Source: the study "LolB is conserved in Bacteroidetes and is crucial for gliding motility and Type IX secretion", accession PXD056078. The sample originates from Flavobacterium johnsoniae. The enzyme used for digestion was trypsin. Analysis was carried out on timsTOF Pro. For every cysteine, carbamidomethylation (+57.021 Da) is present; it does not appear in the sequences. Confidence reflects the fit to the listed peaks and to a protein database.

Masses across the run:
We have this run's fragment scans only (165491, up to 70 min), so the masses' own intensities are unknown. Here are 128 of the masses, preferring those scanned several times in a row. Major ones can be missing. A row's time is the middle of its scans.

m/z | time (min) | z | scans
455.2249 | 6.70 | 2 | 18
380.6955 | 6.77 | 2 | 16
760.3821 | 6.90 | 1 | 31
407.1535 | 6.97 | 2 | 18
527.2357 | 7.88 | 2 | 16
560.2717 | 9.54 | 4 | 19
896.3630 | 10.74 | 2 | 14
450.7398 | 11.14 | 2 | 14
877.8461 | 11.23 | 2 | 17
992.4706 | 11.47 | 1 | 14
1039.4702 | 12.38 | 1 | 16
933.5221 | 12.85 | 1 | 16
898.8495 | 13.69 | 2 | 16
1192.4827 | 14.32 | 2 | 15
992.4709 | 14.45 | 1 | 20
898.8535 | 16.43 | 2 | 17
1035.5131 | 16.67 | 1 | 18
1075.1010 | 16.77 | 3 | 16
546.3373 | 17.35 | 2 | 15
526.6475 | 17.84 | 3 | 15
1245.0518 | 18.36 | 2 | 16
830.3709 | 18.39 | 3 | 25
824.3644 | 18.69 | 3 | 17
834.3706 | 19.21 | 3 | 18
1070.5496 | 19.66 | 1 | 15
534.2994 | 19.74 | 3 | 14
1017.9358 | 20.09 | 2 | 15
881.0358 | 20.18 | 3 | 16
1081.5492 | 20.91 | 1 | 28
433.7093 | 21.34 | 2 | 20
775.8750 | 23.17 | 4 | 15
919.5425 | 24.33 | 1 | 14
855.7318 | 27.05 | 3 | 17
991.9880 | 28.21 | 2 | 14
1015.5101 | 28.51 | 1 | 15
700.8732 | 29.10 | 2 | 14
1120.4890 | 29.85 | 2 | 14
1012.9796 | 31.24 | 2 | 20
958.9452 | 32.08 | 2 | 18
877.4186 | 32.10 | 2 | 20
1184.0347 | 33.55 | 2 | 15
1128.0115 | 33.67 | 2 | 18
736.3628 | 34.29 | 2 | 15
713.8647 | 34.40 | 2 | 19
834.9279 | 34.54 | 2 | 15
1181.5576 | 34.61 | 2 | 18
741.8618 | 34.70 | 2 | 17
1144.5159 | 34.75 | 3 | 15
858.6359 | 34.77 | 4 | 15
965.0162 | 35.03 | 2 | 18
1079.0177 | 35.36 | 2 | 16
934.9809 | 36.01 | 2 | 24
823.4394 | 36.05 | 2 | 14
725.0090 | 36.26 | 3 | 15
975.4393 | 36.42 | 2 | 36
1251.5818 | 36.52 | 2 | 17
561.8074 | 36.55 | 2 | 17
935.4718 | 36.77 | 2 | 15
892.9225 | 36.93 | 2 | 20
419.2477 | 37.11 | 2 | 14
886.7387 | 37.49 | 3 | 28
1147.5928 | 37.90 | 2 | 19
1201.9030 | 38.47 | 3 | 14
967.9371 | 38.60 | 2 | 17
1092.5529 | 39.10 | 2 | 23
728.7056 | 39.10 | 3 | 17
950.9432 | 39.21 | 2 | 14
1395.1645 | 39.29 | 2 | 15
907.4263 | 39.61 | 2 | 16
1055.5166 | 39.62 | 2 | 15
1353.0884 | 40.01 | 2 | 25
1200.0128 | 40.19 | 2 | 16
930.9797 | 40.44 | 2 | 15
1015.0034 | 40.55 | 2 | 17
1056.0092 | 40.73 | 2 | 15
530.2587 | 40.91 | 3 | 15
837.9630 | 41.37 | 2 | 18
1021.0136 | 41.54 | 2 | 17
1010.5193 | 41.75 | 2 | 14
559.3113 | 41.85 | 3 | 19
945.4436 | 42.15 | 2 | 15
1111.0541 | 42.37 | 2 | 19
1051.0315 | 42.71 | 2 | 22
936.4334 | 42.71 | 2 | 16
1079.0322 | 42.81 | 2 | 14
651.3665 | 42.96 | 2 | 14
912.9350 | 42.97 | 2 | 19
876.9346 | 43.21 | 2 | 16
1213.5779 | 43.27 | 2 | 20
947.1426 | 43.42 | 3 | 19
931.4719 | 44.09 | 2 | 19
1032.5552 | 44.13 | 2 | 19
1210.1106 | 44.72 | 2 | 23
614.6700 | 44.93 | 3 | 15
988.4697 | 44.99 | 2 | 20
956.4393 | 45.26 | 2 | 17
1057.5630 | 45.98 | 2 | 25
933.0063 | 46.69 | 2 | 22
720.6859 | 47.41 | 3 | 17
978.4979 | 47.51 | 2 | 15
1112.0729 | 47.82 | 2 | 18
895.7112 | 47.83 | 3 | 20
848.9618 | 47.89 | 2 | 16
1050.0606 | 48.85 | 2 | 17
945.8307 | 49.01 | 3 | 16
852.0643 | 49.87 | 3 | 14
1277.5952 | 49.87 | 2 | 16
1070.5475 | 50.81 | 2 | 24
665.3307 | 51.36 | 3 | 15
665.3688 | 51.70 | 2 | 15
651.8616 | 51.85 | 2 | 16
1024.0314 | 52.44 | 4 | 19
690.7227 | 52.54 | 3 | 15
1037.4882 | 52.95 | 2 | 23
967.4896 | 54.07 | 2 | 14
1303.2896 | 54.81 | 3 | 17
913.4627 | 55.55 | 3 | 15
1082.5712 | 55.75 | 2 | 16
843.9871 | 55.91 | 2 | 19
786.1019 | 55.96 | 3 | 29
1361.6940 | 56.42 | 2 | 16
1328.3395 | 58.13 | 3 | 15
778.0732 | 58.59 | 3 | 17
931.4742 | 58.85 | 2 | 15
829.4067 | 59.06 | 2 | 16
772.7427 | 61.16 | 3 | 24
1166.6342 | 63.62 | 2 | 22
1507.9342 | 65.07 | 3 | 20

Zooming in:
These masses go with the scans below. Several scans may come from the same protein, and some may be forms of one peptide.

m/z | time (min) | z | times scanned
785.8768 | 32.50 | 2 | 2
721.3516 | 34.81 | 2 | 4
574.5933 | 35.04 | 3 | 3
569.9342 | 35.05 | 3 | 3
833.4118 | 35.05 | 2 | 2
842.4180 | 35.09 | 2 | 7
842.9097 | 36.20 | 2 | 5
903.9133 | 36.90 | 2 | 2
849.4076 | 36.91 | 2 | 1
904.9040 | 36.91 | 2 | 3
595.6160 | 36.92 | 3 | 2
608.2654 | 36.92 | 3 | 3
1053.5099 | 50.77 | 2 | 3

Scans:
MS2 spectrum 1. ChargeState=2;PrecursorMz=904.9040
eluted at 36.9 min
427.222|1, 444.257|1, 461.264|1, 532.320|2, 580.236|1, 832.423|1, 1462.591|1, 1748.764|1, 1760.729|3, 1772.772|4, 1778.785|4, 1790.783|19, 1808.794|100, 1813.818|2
Matched peaks: 461.264 (y_4), 832.423 (y_8), 427.222 (b_4), 1462.591 (b_13), 1808.794 (p)
Ranking:
- SPIEESFYDNAANLSK + an aluminium ion in place of three protons (+23.958 Da) (site open)	0.40
- none of these	0.60

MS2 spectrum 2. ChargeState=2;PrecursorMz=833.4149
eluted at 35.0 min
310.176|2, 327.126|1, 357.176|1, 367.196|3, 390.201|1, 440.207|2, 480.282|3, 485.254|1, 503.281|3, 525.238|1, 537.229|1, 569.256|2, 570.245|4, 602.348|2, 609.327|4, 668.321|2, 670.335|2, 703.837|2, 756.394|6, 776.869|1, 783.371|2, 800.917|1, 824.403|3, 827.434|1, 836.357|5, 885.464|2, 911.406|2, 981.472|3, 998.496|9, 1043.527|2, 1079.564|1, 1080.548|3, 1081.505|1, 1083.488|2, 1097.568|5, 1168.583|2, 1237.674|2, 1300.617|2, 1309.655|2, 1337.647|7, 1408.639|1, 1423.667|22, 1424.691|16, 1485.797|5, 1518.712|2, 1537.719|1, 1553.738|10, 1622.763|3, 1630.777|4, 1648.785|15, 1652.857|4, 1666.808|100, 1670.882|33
Matched peaks: 310.176 (y_2 +YK), 367.196 (y_3 +G), 480.282 (y_4 +L), 609.327 (y_5 +E), 756.394 (y_6 +F), 998.496 (y_8 +NQ), 1097.568 (y_9 +V), 1309.655 (y_11 +T(-h2o)E), 1423.667 (y_12 +N), 776.869 (y_13^2 +E), 357.176 (b_3 +LEN), 440.207 (b_4 +T(-h2o)), 569.256 (b_5 +E), 668.321 (b_6 +V), 981.472 (y_8-NH3), 1079.564 (y_9-H2O), 1080.548 (y_9-NH3), 703.837 (y_12-NH3^2), 824.403 (p-H2O^2), 390.201 (internal-FEL)
Ranking:
- LENT(-h2o)EVNQFELGYK	0.65
- LENTE(-h2o)VNQFELGYK	0.25
The peaks do not settle the modification site.

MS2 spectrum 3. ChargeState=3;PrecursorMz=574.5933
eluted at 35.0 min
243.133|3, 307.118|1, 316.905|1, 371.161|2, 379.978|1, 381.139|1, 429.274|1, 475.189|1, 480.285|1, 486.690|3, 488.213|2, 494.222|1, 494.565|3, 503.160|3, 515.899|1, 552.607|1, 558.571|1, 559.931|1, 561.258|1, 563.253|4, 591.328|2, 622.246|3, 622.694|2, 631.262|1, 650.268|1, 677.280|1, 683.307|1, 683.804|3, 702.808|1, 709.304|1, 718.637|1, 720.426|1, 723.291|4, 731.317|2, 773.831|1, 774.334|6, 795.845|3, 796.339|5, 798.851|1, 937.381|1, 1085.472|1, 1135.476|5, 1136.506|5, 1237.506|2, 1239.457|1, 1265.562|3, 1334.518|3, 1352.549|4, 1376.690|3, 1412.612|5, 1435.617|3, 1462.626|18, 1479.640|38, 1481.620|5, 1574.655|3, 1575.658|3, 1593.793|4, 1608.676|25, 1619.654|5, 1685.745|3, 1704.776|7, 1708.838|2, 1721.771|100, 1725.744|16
Matched peaks: nothing assigned
Ranking: no confident match

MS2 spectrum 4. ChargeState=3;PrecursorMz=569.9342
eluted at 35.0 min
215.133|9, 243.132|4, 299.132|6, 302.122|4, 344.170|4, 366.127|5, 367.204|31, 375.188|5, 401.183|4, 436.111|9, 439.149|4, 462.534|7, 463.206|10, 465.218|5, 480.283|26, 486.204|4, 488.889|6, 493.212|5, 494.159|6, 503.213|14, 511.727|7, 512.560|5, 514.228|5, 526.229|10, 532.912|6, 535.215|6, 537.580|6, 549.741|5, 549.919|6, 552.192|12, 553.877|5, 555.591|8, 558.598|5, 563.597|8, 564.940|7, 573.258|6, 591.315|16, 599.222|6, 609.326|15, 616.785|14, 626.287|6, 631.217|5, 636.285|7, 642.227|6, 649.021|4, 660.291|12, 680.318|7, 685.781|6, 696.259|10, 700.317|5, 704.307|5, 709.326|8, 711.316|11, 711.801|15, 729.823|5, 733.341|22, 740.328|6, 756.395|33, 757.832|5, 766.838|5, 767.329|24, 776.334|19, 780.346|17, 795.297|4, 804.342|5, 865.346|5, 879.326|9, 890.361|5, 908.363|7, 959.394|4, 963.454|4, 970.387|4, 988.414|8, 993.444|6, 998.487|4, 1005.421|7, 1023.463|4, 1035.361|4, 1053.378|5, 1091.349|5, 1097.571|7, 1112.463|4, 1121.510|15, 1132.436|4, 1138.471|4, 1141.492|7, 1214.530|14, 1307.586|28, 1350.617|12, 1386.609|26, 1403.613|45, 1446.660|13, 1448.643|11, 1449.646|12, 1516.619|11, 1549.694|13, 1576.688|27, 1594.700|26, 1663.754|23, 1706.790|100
Matched peaks: 367.204 (y_3 +GYK), 480.283 (y_4 +L), 609.326 (y_5 +E), 756.395 (y_6 +F), 998.487 (y_8 +NQ), 1097.571 (y_9 +V), 733.341 (y_12^2 +NTE(al)), 1594.700 (y_13 +E), 243.132 (b_2 +LE), 591.315 (y_5-H2O), 616.785 (y_10-H2O^2), 1448.643 (y_12-NH3), 1576.688 (y_13-H2O), 1449.646 (y_12-NH3 M+1)
Ranking:
- LENTEVNQFELGYK plus an aluminium ion in place of three protons (+23.958 Da), site not determined	0.90

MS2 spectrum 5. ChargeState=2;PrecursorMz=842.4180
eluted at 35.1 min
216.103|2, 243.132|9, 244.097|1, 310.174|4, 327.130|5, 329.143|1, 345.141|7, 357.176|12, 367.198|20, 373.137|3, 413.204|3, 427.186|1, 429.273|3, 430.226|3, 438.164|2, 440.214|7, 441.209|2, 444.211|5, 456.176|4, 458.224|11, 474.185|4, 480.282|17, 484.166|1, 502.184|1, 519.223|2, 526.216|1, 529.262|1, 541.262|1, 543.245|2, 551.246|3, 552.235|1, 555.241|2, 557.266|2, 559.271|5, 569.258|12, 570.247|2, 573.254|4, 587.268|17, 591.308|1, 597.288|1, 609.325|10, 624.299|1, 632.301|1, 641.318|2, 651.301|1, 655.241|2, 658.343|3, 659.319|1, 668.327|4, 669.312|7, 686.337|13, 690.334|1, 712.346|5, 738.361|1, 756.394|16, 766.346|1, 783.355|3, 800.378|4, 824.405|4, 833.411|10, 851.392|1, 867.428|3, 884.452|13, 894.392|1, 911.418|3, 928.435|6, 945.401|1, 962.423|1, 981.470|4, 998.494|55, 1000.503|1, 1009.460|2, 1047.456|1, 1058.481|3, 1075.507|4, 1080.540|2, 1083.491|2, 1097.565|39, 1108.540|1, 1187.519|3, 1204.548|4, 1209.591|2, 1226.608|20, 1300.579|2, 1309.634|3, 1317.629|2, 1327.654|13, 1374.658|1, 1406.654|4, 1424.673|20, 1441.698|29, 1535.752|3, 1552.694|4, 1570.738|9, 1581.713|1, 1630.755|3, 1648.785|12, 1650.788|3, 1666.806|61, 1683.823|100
Compared with scan 4, this peptide measures about 23.96 Da lighter. Recurring here: scan 4's b_2, y_3, y_4, y_5, y_6, y_8 and y_9. Shifted by that mass: that scan's y_13 to 1570.738.
Matched peaks: 310.174 (y_2 +YK), 367.198 (y_3 +G), 480.282 (y_4 +L), 609.325 (y_5 +E), 756.394 (y_6 +F), 884.452 (y_7 +Q), 998.494 (y_8 +N), 1097.565 (y_9 +V), 1226.608 (y_10 +E), 1327.654 (y_11 +T), 1441.698 (y_12 +N), 1570.738 (y_13 +E), 243.132 (b_2 +LE), 357.176 (b_3 +N), 458.224 (b_4 +T), 587.268 (b_5 +E), 686.337 (b_6 +V), 800.378 (b_7 +N), 928.435 (b_8 +Q), 1075.507 (b_9 +F), 1204.548 (b_10 +E), 1317.629 (b_11 +L), 1374.658 (b_12 +G), 591.308 (y_5-H2O), 867.428 (y_7-NH3), 981.470 (y_8-NH3), 1080.540 (y_9-NH3), 1309.634 (y_11-H2O), 1424.673 (y_12-NH3), 712.346 (y_12-H2O^2), 440.214 (b_4-H2O), 569.258 (b_5-H2O), 570.247 (b_5-NH3), 668.327 (b_6-H2O), 669.312 (b_6-NH3), 783.355 (b_7-NH3), 911.418 (b_8-NH3), 1058.481 (b_9-NH3), 1187.519 (b_10-NH3), 559.271 (a_5), 658.343 (a_6), 833.411 (p-H2O^2), 1683.823 (p), 327.130 (internal-ENT-H2O), 345.141 (internal-ENT), 444.211 (internal-NTEV), 474.185 (internal-ENTE), 519.223 (internal-NQFE)
Ranking:
- LENTEVNQFELGYK	0.99

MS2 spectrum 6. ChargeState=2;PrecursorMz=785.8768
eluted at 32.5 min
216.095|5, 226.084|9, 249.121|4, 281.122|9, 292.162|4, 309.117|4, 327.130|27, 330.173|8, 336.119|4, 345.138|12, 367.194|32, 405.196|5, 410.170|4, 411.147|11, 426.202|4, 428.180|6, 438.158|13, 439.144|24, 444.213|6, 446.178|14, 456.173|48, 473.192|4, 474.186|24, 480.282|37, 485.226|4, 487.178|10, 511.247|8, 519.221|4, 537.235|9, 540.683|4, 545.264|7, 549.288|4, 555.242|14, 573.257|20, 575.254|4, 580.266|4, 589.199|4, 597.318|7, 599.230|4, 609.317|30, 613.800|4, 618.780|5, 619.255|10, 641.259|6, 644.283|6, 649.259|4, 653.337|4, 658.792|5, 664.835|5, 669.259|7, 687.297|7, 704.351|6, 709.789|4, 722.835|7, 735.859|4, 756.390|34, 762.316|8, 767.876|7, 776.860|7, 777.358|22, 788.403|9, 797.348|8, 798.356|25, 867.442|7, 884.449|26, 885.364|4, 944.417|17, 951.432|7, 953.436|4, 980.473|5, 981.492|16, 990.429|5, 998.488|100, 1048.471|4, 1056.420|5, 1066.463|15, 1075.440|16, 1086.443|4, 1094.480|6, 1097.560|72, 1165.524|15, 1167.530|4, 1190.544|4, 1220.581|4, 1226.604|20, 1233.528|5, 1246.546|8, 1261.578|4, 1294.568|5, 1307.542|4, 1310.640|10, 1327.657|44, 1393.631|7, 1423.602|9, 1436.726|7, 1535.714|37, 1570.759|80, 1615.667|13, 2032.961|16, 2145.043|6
Against scan 5, this peptide measures about 113.08 Da lighter. Recurring here: scan 5's y_4, y_5, y_6, y_7, y_8, y_9, y_10 and y_11. Moved by the same mass: that scan's b_4 to 345.138 (b_3 here), b_5 to 474.186 (b_4 here), b_6 to 573.257 (b_5 here), b_7 to 687.297 (b_6 here), b_12 to 1261.578 (b_11 here).
Matched peaks: 367.194 (y_3 +GYK), 480.282 (y_4 +L), 609.317 (y_5 +E), 756.390 (y_6 +F), 884.449 (y_7 +Q), 998.488 (y_8 +N), 1097.560 (y_9 +V), 549.288 (y_9^2), 1226.604 (y_10 +E), 613.800 (y_10^2), 1327.657 (y_11 +T), 345.138 (b_3 +ENT), 474.186 (b_4 +E), 573.257 (b_5 +V), 687.297 (b_6 +N), 1261.578 (b_11), 867.442 (y_7-NH3), 980.473 (y_8-H2O), 1310.640 (y_11-NH3), 226.084 (b_2-H2O), 327.130 (b_3-H2O), 456.173 (b_4-H2O), 555.242 (b_5-H2O), 797.348 (b_7-H2O), 944.417 (b_8-H2O), 216.095 (a_2), 776.860 (p-H2O^2), 777.358 (p-NH3^2), 519.221 (internal-NQFE)
Ranking:
- ENTEVNQFELGYK	0.99

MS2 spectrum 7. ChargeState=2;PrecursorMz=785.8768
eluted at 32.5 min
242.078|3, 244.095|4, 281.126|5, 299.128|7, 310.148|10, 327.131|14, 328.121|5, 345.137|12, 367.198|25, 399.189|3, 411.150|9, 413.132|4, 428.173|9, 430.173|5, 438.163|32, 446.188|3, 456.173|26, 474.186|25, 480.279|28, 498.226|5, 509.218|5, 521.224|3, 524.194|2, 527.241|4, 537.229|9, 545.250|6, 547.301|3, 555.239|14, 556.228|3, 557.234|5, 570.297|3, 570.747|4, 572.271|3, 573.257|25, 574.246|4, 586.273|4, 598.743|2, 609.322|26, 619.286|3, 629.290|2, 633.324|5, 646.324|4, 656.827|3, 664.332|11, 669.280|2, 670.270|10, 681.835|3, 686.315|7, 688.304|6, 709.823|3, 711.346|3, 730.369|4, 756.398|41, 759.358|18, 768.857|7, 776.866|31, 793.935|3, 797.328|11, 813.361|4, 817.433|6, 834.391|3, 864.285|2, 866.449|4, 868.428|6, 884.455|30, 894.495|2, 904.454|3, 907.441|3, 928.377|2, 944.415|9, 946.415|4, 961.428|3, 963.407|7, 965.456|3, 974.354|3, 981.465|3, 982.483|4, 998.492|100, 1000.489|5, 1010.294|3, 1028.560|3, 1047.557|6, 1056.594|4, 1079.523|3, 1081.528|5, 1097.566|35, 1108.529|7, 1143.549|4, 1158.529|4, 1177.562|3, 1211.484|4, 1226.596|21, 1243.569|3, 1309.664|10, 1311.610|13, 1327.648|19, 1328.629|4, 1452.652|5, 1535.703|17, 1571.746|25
The same precursor as scan 6 and at about the same time. Recurring here: that scan's y_4, y_5, y_6, y_7, y_8, y_9, y_10 and y_11.
Matched peaks: 367.198 (y_3 +GYK), 480.279 (y_4 +L), 609.322 (y_5 +E), 756.398 (y_6 +F), 884.455 (y_7 +Q), 998.492 (y_8 +N), 1097.566 (y_9 +V), 1226.596 (y_10 +E), 1327.648 (y_11 +T), 664.332 (y_11^2), 244.095 (b_2 +EN), 345.137 (b_3 +T), 474.186 (b_4 +E), 573.257 (b_5 +V), 866.449 (y_7-H2O), 981.465 (y_8-NH3), 1309.664 (y_11-H2O), 327.131 (b_3-H2O), 456.173 (b_4-H2O), 555.239 (b_5-H2O), 556.228 (b_5-NH3), 669.280 (b_6-H2O), 670.270 (b_6-NH3), 797.328 (b_7-H2O), 944.415 (b_8-H2O), 1243.569 (b_11-H2O), 446.188 (a_4), 776.866 (p-H2O^2)
Ranking:
- ENTEVNQFELGYK	0.99

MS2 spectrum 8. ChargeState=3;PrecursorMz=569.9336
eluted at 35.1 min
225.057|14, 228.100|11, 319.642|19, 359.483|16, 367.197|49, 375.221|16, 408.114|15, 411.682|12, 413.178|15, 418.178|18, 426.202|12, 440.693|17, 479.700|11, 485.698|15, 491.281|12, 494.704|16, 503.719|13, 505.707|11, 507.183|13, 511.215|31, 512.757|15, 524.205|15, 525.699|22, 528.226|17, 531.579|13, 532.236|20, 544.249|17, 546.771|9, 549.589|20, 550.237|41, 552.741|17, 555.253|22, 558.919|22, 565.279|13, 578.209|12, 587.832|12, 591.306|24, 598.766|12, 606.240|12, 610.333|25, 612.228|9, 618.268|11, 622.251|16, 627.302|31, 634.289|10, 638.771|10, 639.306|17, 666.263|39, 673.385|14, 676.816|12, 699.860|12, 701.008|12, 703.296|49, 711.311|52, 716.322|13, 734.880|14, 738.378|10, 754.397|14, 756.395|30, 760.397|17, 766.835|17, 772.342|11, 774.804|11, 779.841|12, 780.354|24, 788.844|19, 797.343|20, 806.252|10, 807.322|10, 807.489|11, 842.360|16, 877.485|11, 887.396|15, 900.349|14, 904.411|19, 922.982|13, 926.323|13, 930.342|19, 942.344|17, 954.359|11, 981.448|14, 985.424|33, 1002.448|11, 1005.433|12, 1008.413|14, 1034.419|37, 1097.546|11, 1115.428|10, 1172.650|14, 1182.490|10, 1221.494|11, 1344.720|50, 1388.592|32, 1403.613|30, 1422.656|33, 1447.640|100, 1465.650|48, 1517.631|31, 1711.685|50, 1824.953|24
Matched peaks: nothing assigned
Ranking: no reliable match

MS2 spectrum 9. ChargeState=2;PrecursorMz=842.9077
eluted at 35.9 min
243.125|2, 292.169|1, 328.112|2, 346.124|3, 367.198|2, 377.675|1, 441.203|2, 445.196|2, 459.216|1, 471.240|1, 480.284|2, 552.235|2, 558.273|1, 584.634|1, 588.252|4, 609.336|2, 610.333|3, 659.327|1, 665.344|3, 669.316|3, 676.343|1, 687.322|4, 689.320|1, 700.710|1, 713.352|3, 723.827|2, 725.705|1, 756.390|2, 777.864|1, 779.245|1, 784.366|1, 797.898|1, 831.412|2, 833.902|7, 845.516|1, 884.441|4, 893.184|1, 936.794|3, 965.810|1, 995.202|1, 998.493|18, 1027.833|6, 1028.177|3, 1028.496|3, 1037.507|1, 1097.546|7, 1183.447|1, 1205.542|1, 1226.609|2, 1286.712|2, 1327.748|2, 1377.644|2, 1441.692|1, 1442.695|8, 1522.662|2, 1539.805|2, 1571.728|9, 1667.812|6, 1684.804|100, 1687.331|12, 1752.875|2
Relative to scan 5, this peptide measures about 0.98 Da heavier. The peaks in common include that scan's y_3, y_4, y_5, y_6, y_7, y_8, y_9 and y_10. Moved by the same mass: that scan's b_5 to 588.252, b_6 to 687.322, b_10 to 1205.542, y_12 to 1442.695, y_13 to 1571.728.
Matched peaks: 367.198 (y_3 +GYK), 480.284 (y_4 +L), 609.336 (y_5 +E), 756.390 (y_6 +F), 884.441 (y_7 +Q), 998.493 (y_8 +N), 1097.546 (y_9 +V), 1226.609 (y_10 +E), 1442.695 (y_12 +N(deam)T), 1571.728 (y_13 +E), 459.216 (b_4), 588.252 (b_5 +E), 687.322 (b_6 +V), 1205.542 (b_10), 292.169 (y_2-H2O), 777.864 (y_13-NH3^2), 441.203 (b_4-H2O), 669.316 (b_6-H2O), 659.327 (a_6), 833.902 (p-H2O^2), 1684.804 (p), 346.124 (internal-EN(deam)T), 445.196 (internal-N(deam)TEV)
Ranking:
- LEN(deam)TEVNQFELGYK	0.95

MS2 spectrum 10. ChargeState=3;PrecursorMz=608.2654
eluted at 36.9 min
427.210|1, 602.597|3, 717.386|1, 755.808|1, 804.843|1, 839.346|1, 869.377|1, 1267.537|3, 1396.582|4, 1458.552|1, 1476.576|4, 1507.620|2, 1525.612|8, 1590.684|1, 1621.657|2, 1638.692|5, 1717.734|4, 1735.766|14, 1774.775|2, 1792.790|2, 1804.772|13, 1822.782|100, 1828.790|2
Matched peaks: 717.386 (y_7), 1267.537 (y_11), 1396.582 (y_12 +E), 1525.612 (y_13 +E), 1638.692 (y_14 +I), 1735.766 (y_15 +P), 1476.576 (b_13), 1507.620 (y_13-H2O), 1621.657 (y_14-NH3), 1717.734 (y_15-H2O), 1458.552 (b_13-H2O), 602.597 (p-NH3^3)
Ranking:
- SPIEESFYDNAANLSK plus a calcium ion in place of two protons (+37.947 Da), site not determined	0.40
- none of these	0.60

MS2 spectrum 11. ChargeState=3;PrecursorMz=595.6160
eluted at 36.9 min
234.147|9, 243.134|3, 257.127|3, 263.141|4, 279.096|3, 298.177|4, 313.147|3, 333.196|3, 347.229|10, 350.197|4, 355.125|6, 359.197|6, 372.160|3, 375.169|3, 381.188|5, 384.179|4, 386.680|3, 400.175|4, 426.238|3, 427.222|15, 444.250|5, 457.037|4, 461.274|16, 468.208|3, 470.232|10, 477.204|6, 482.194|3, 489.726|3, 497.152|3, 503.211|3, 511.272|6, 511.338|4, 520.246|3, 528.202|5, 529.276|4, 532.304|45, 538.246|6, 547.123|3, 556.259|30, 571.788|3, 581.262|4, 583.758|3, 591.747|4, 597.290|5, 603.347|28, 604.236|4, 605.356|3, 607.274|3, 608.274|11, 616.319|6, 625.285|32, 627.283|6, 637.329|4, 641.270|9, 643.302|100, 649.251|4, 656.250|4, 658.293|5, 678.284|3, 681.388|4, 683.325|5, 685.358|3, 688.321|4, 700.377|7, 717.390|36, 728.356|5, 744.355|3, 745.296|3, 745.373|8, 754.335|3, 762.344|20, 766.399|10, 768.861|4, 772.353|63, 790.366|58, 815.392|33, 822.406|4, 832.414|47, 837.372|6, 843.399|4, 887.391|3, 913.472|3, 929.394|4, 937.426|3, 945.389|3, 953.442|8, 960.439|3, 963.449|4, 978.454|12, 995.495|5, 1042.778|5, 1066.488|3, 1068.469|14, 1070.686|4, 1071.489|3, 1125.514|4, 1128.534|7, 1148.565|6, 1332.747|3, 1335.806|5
Matched peaks: 234.147 (y_2 +SK), 347.229 (y_3 +L), 461.274 (y_4 +N), 532.304 (y_5 +A), 603.347 (y_6 +A), 717.390 (y_7 +N), 359.197 (y_7^2), 832.414 (y_8 +D), 995.495 (y_9 +Y), 571.788 (y_10^2 +F), 298.177 (b_3 +SPI), 427.222 (b_4 +E), 556.259 (b_5 +E), 643.302 (b_6 +S), 790.366 (b_7 +F), 953.442 (b_8 +Y), 1068.469 (b_9 +D), 444.250 (y_4-NH3), 350.197 (y_7-H2O^2), 815.392 (y_8-NH3), 978.454 (y_9-NH3), 489.726 (y_9-NH3^2), 1125.514 (y_10-NH3), 538.246 (b_5-H2O), 625.285 (b_6-H2O), 772.353 (b_7-H2O), 243.134 (internal-IE), 257.127 (internal-NAA)
Ranking:
- SPIEESFYDNAANLSK	0.98

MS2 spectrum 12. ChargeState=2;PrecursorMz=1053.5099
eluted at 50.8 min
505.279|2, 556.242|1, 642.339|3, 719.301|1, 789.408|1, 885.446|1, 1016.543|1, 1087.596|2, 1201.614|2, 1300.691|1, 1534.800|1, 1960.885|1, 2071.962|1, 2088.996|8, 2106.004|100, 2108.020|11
Matched peaks: 505.279 (y_4), 642.339 (y_5 +H), 789.408 (y_6 +F), 1016.543 (y_8 +NL), 1201.614 (y_10 +NA), 1300.691 (y_11 +V), 1534.800 (y_13 +FS), 719.301 (b_6), 2106.004 (p)
Ranking:
- YSSSFFSVNANLFHMNLK	0.90

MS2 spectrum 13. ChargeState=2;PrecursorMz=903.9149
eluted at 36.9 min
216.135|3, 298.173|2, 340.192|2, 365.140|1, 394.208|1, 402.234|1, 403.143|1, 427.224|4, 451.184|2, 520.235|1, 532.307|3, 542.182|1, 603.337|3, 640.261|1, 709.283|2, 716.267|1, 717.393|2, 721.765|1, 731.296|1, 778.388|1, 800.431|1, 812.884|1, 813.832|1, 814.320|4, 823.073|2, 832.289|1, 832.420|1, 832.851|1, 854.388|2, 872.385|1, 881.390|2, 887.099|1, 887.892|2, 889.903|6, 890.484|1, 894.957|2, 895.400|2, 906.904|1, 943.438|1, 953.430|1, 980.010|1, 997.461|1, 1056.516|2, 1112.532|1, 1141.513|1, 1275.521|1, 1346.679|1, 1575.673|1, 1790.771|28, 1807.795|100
Matched peaks: 532.307 (y_5), 603.337 (y_6 +A), 717.393 (y_7 +N), 854.388 (y_8 +D(na)), 298.173 (b_3 +SPI), 427.224 (b_4 +E), 953.430 (b_8), 1275.521 (b_11 +D(na)NA), 216.135 (y_2-H2O), 895.400 (p-NH3^2)
Ranking:
- SPIEESFYDNAANLSK and a sodium ion in place of a proton (+21.982 Da), position not fixed by the fragments	0.40
- none of these	0.60

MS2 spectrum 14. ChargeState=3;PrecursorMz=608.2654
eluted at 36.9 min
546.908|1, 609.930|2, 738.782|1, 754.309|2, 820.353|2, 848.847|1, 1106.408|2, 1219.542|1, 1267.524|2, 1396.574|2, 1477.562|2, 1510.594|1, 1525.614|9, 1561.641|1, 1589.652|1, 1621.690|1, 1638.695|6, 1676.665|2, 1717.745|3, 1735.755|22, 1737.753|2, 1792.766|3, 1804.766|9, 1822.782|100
Matched peaks: 1267.524 (y_11), 1396.574 (y_12 +E), 1525.614 (y_13 +E), 1638.695 (y_14 +I), 546.908 (y_14^3), 1735.755 (y_15 +P), 1106.408 (b_9), 1589.652 (b_14), 1676.665 (b_15 +S), 754.309 (y_13-H2O^2), 1621.690 (y_14-NH3), 1717.745 (y_15-H2O), 1822.782 (p)
Ranking:
- SPIEESFYDNAANLSK with a calcium ion in place of two protons (+37.947 Da); the site is not settled	0.90

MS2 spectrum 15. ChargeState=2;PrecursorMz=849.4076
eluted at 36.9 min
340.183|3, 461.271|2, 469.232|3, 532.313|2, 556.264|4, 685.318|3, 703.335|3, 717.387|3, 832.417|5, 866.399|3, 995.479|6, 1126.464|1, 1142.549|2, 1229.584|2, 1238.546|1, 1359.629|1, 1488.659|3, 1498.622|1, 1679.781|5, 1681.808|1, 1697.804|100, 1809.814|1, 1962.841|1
Against scan 11, this peptide measures about 87.03 Da lighter. Recurring here: that scan's y_4, y_5, y_7, y_8 and y_9. Shifted by that mass: scan 11's b_5 to 469.232 (b_4 here), b_6 to 556.264 (b_5 here), b_7 to 703.335 (b_6 here), b_8 to 866.399 (b_7 here).
Matched peaks: 461.271 (y_4), 532.313 (y_5 +A), 717.387 (y_7 +NA), 832.417 (y_8 +D), 995.479 (y_9 +Y), 1142.549 (y_10 +F), 1229.584 (y_11 +S), 340.183 (b_3 +PIE), 469.232 (b_4 +E), 556.264 (b_5 +S), 703.335 (b_6 +F), 866.399 (b_7 +Y), 685.318 (b_6-H2O), 1697.804 (p)
Ranking:
- PIEESFYDNAANLSK	0.99

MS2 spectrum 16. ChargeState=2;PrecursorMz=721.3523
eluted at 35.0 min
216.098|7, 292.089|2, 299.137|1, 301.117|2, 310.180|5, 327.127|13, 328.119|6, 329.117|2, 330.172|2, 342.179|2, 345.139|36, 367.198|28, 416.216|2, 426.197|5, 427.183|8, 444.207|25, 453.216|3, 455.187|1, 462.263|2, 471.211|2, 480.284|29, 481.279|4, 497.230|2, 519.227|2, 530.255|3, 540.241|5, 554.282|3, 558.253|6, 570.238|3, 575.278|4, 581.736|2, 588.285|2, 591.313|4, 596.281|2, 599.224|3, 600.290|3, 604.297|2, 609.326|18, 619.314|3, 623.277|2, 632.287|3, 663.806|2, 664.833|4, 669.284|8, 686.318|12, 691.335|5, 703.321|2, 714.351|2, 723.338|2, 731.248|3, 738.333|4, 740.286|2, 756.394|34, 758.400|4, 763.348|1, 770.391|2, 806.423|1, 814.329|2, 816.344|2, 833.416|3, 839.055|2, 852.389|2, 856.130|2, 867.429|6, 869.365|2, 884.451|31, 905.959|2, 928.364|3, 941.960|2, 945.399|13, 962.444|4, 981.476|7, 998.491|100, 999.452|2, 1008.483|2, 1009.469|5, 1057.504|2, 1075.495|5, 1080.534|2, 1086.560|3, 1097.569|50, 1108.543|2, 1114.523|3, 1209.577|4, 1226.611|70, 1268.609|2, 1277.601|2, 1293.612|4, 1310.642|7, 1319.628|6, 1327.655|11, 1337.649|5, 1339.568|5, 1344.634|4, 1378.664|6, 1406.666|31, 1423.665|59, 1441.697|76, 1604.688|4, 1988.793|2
Against scan 6, the neutral mass is about 129.05 Da lighter. The peaks in common include that scan's y_4, y_5, y_6, y_7, y_8, y_9, y_10 and y_11. Shifted by that mass: that scan's b_4 to 345.139 (b_3 here), b_5 to 444.207 (b_4 here), b_6 to 558.253 (b_5 here).
Matched peaks: 310.180 (y_2 +YK), 367.198 (y_3 +G), 480.284 (y_4 +L), 609.326 (y_5 +E), 756.394 (y_6 +F), 884.451 (y_7 +Q), 998.491 (y_8 +N), 1097.569 (y_9 +V), 1226.611 (y_10 +E), 1327.655 (y_11 +T), 216.098 (b_2 +NT), 345.139 (b_3 +E), 444.207 (b_4 +V), 558.253 (b_5 +N), 686.318 (b_6 +Q), 1075.495 (b_9 +FEL), 591.313 (y_5-H2O), 867.429 (y_7-NH3), 981.476 (y_8-NH3), 1080.534 (y_9-NH3), 1209.577 (y_10-NH3), 1310.642 (y_11-NH3), 327.127 (b_3-H2O), 328.119 (b_3-NH3), 426.197 (b_4-H2O), 427.183 (b_4-NH3), 540.241 (b_5-H2O), 669.284 (b_6-NH3), 816.344 (b_7-NH3), 945.399 (b_8-NH3), 1057.504 (b_9-H2O), 1114.523 (b_10-H2O), 1277.601 (b_11-H2O), 416.216 (a_4), 530.255 (a_5), 1441.697 (p), 342.179 (internal-VNQ)
Ranking:
- NTEVNQFELGYK	0.99

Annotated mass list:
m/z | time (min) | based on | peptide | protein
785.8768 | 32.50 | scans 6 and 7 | ENTEVNQFELGYK | Outer membrane receptor proteins, mostly Fe transport (A0A1M5H4G5)
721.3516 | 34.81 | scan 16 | NTEVNQFELGYK | Outer membrane receptor proteins, mostly Fe transport (A0A1M5H4G5)
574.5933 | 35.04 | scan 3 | unlabelled | -
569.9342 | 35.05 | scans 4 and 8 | LENTEVNQFELGYK with an aluminium ion in place of three protons (+23.958 Da); the site is not settled | Outer membrane receptor proteins, mostly Fe transport (A0A1M5H4G5)
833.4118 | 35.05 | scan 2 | LENT(-h2o)EVNQFELGYK (site uncertain) | Outer membrane receptor proteins, mostly Fe transport (A0A1M5H4G5)
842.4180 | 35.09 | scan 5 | LENTEVNQFELGYK | Outer membrane receptor proteins, mostly Fe transport (A0A1M5H4G5)
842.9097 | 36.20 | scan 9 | LEN(deam)TEVNQFELGYK | Outer membrane receptor proteins, mostly Fe transport (A0A1M5H4G5)
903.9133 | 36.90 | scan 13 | SPIEESFYDNAANLSK, carrying a sodium ion in place of a proton (+21.982 Da) at an undetermined site (only a guess) | Outer membrane receptor proteins, mostly Fe transport (A0A1M5H4G5), if the peptide is right
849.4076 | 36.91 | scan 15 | PIEESFYDNAANLSK | Outer membrane receptor proteins, mostly Fe transport (A0A1M5H4G5)
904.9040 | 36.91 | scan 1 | SPIEESFYDNAANLSK with an aluminium ion in place of three protons (+23.958 Da); the site is not settled (only a guess) | Outer membrane receptor proteins, mostly Fe transport (A0A1M5H4G5), if the peptide is right
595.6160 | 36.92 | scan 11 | SPIEESFYDNAANLSK | Outer membrane receptor proteins, mostly Fe transport (A0A1M5H4G5)
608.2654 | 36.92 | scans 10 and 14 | SPIEESFYDNAANLSK with a calcium ion in place of two protons (+37.947 Da) (unlocalised) | Outer membrane receptor proteins, mostly Fe transport (A0A1M5H4G5)
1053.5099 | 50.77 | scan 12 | YSSSFFSVNANLFHMNLK | Outer membrane receptor proteins, mostly Fe transport (A0A1M5H4G5)

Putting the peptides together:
- Scans 2, 4, 5, 6, 7, 9, 11, 12, 14, 15 and 16: 6 peptides of Outer membrane receptor proteins, mostly Fe transport (SAMN05444388_101690, A0A1M5H4G5). These scans cover residues 655-702 of its 879 residues. Scans 1, 10 and 13 may belong here too.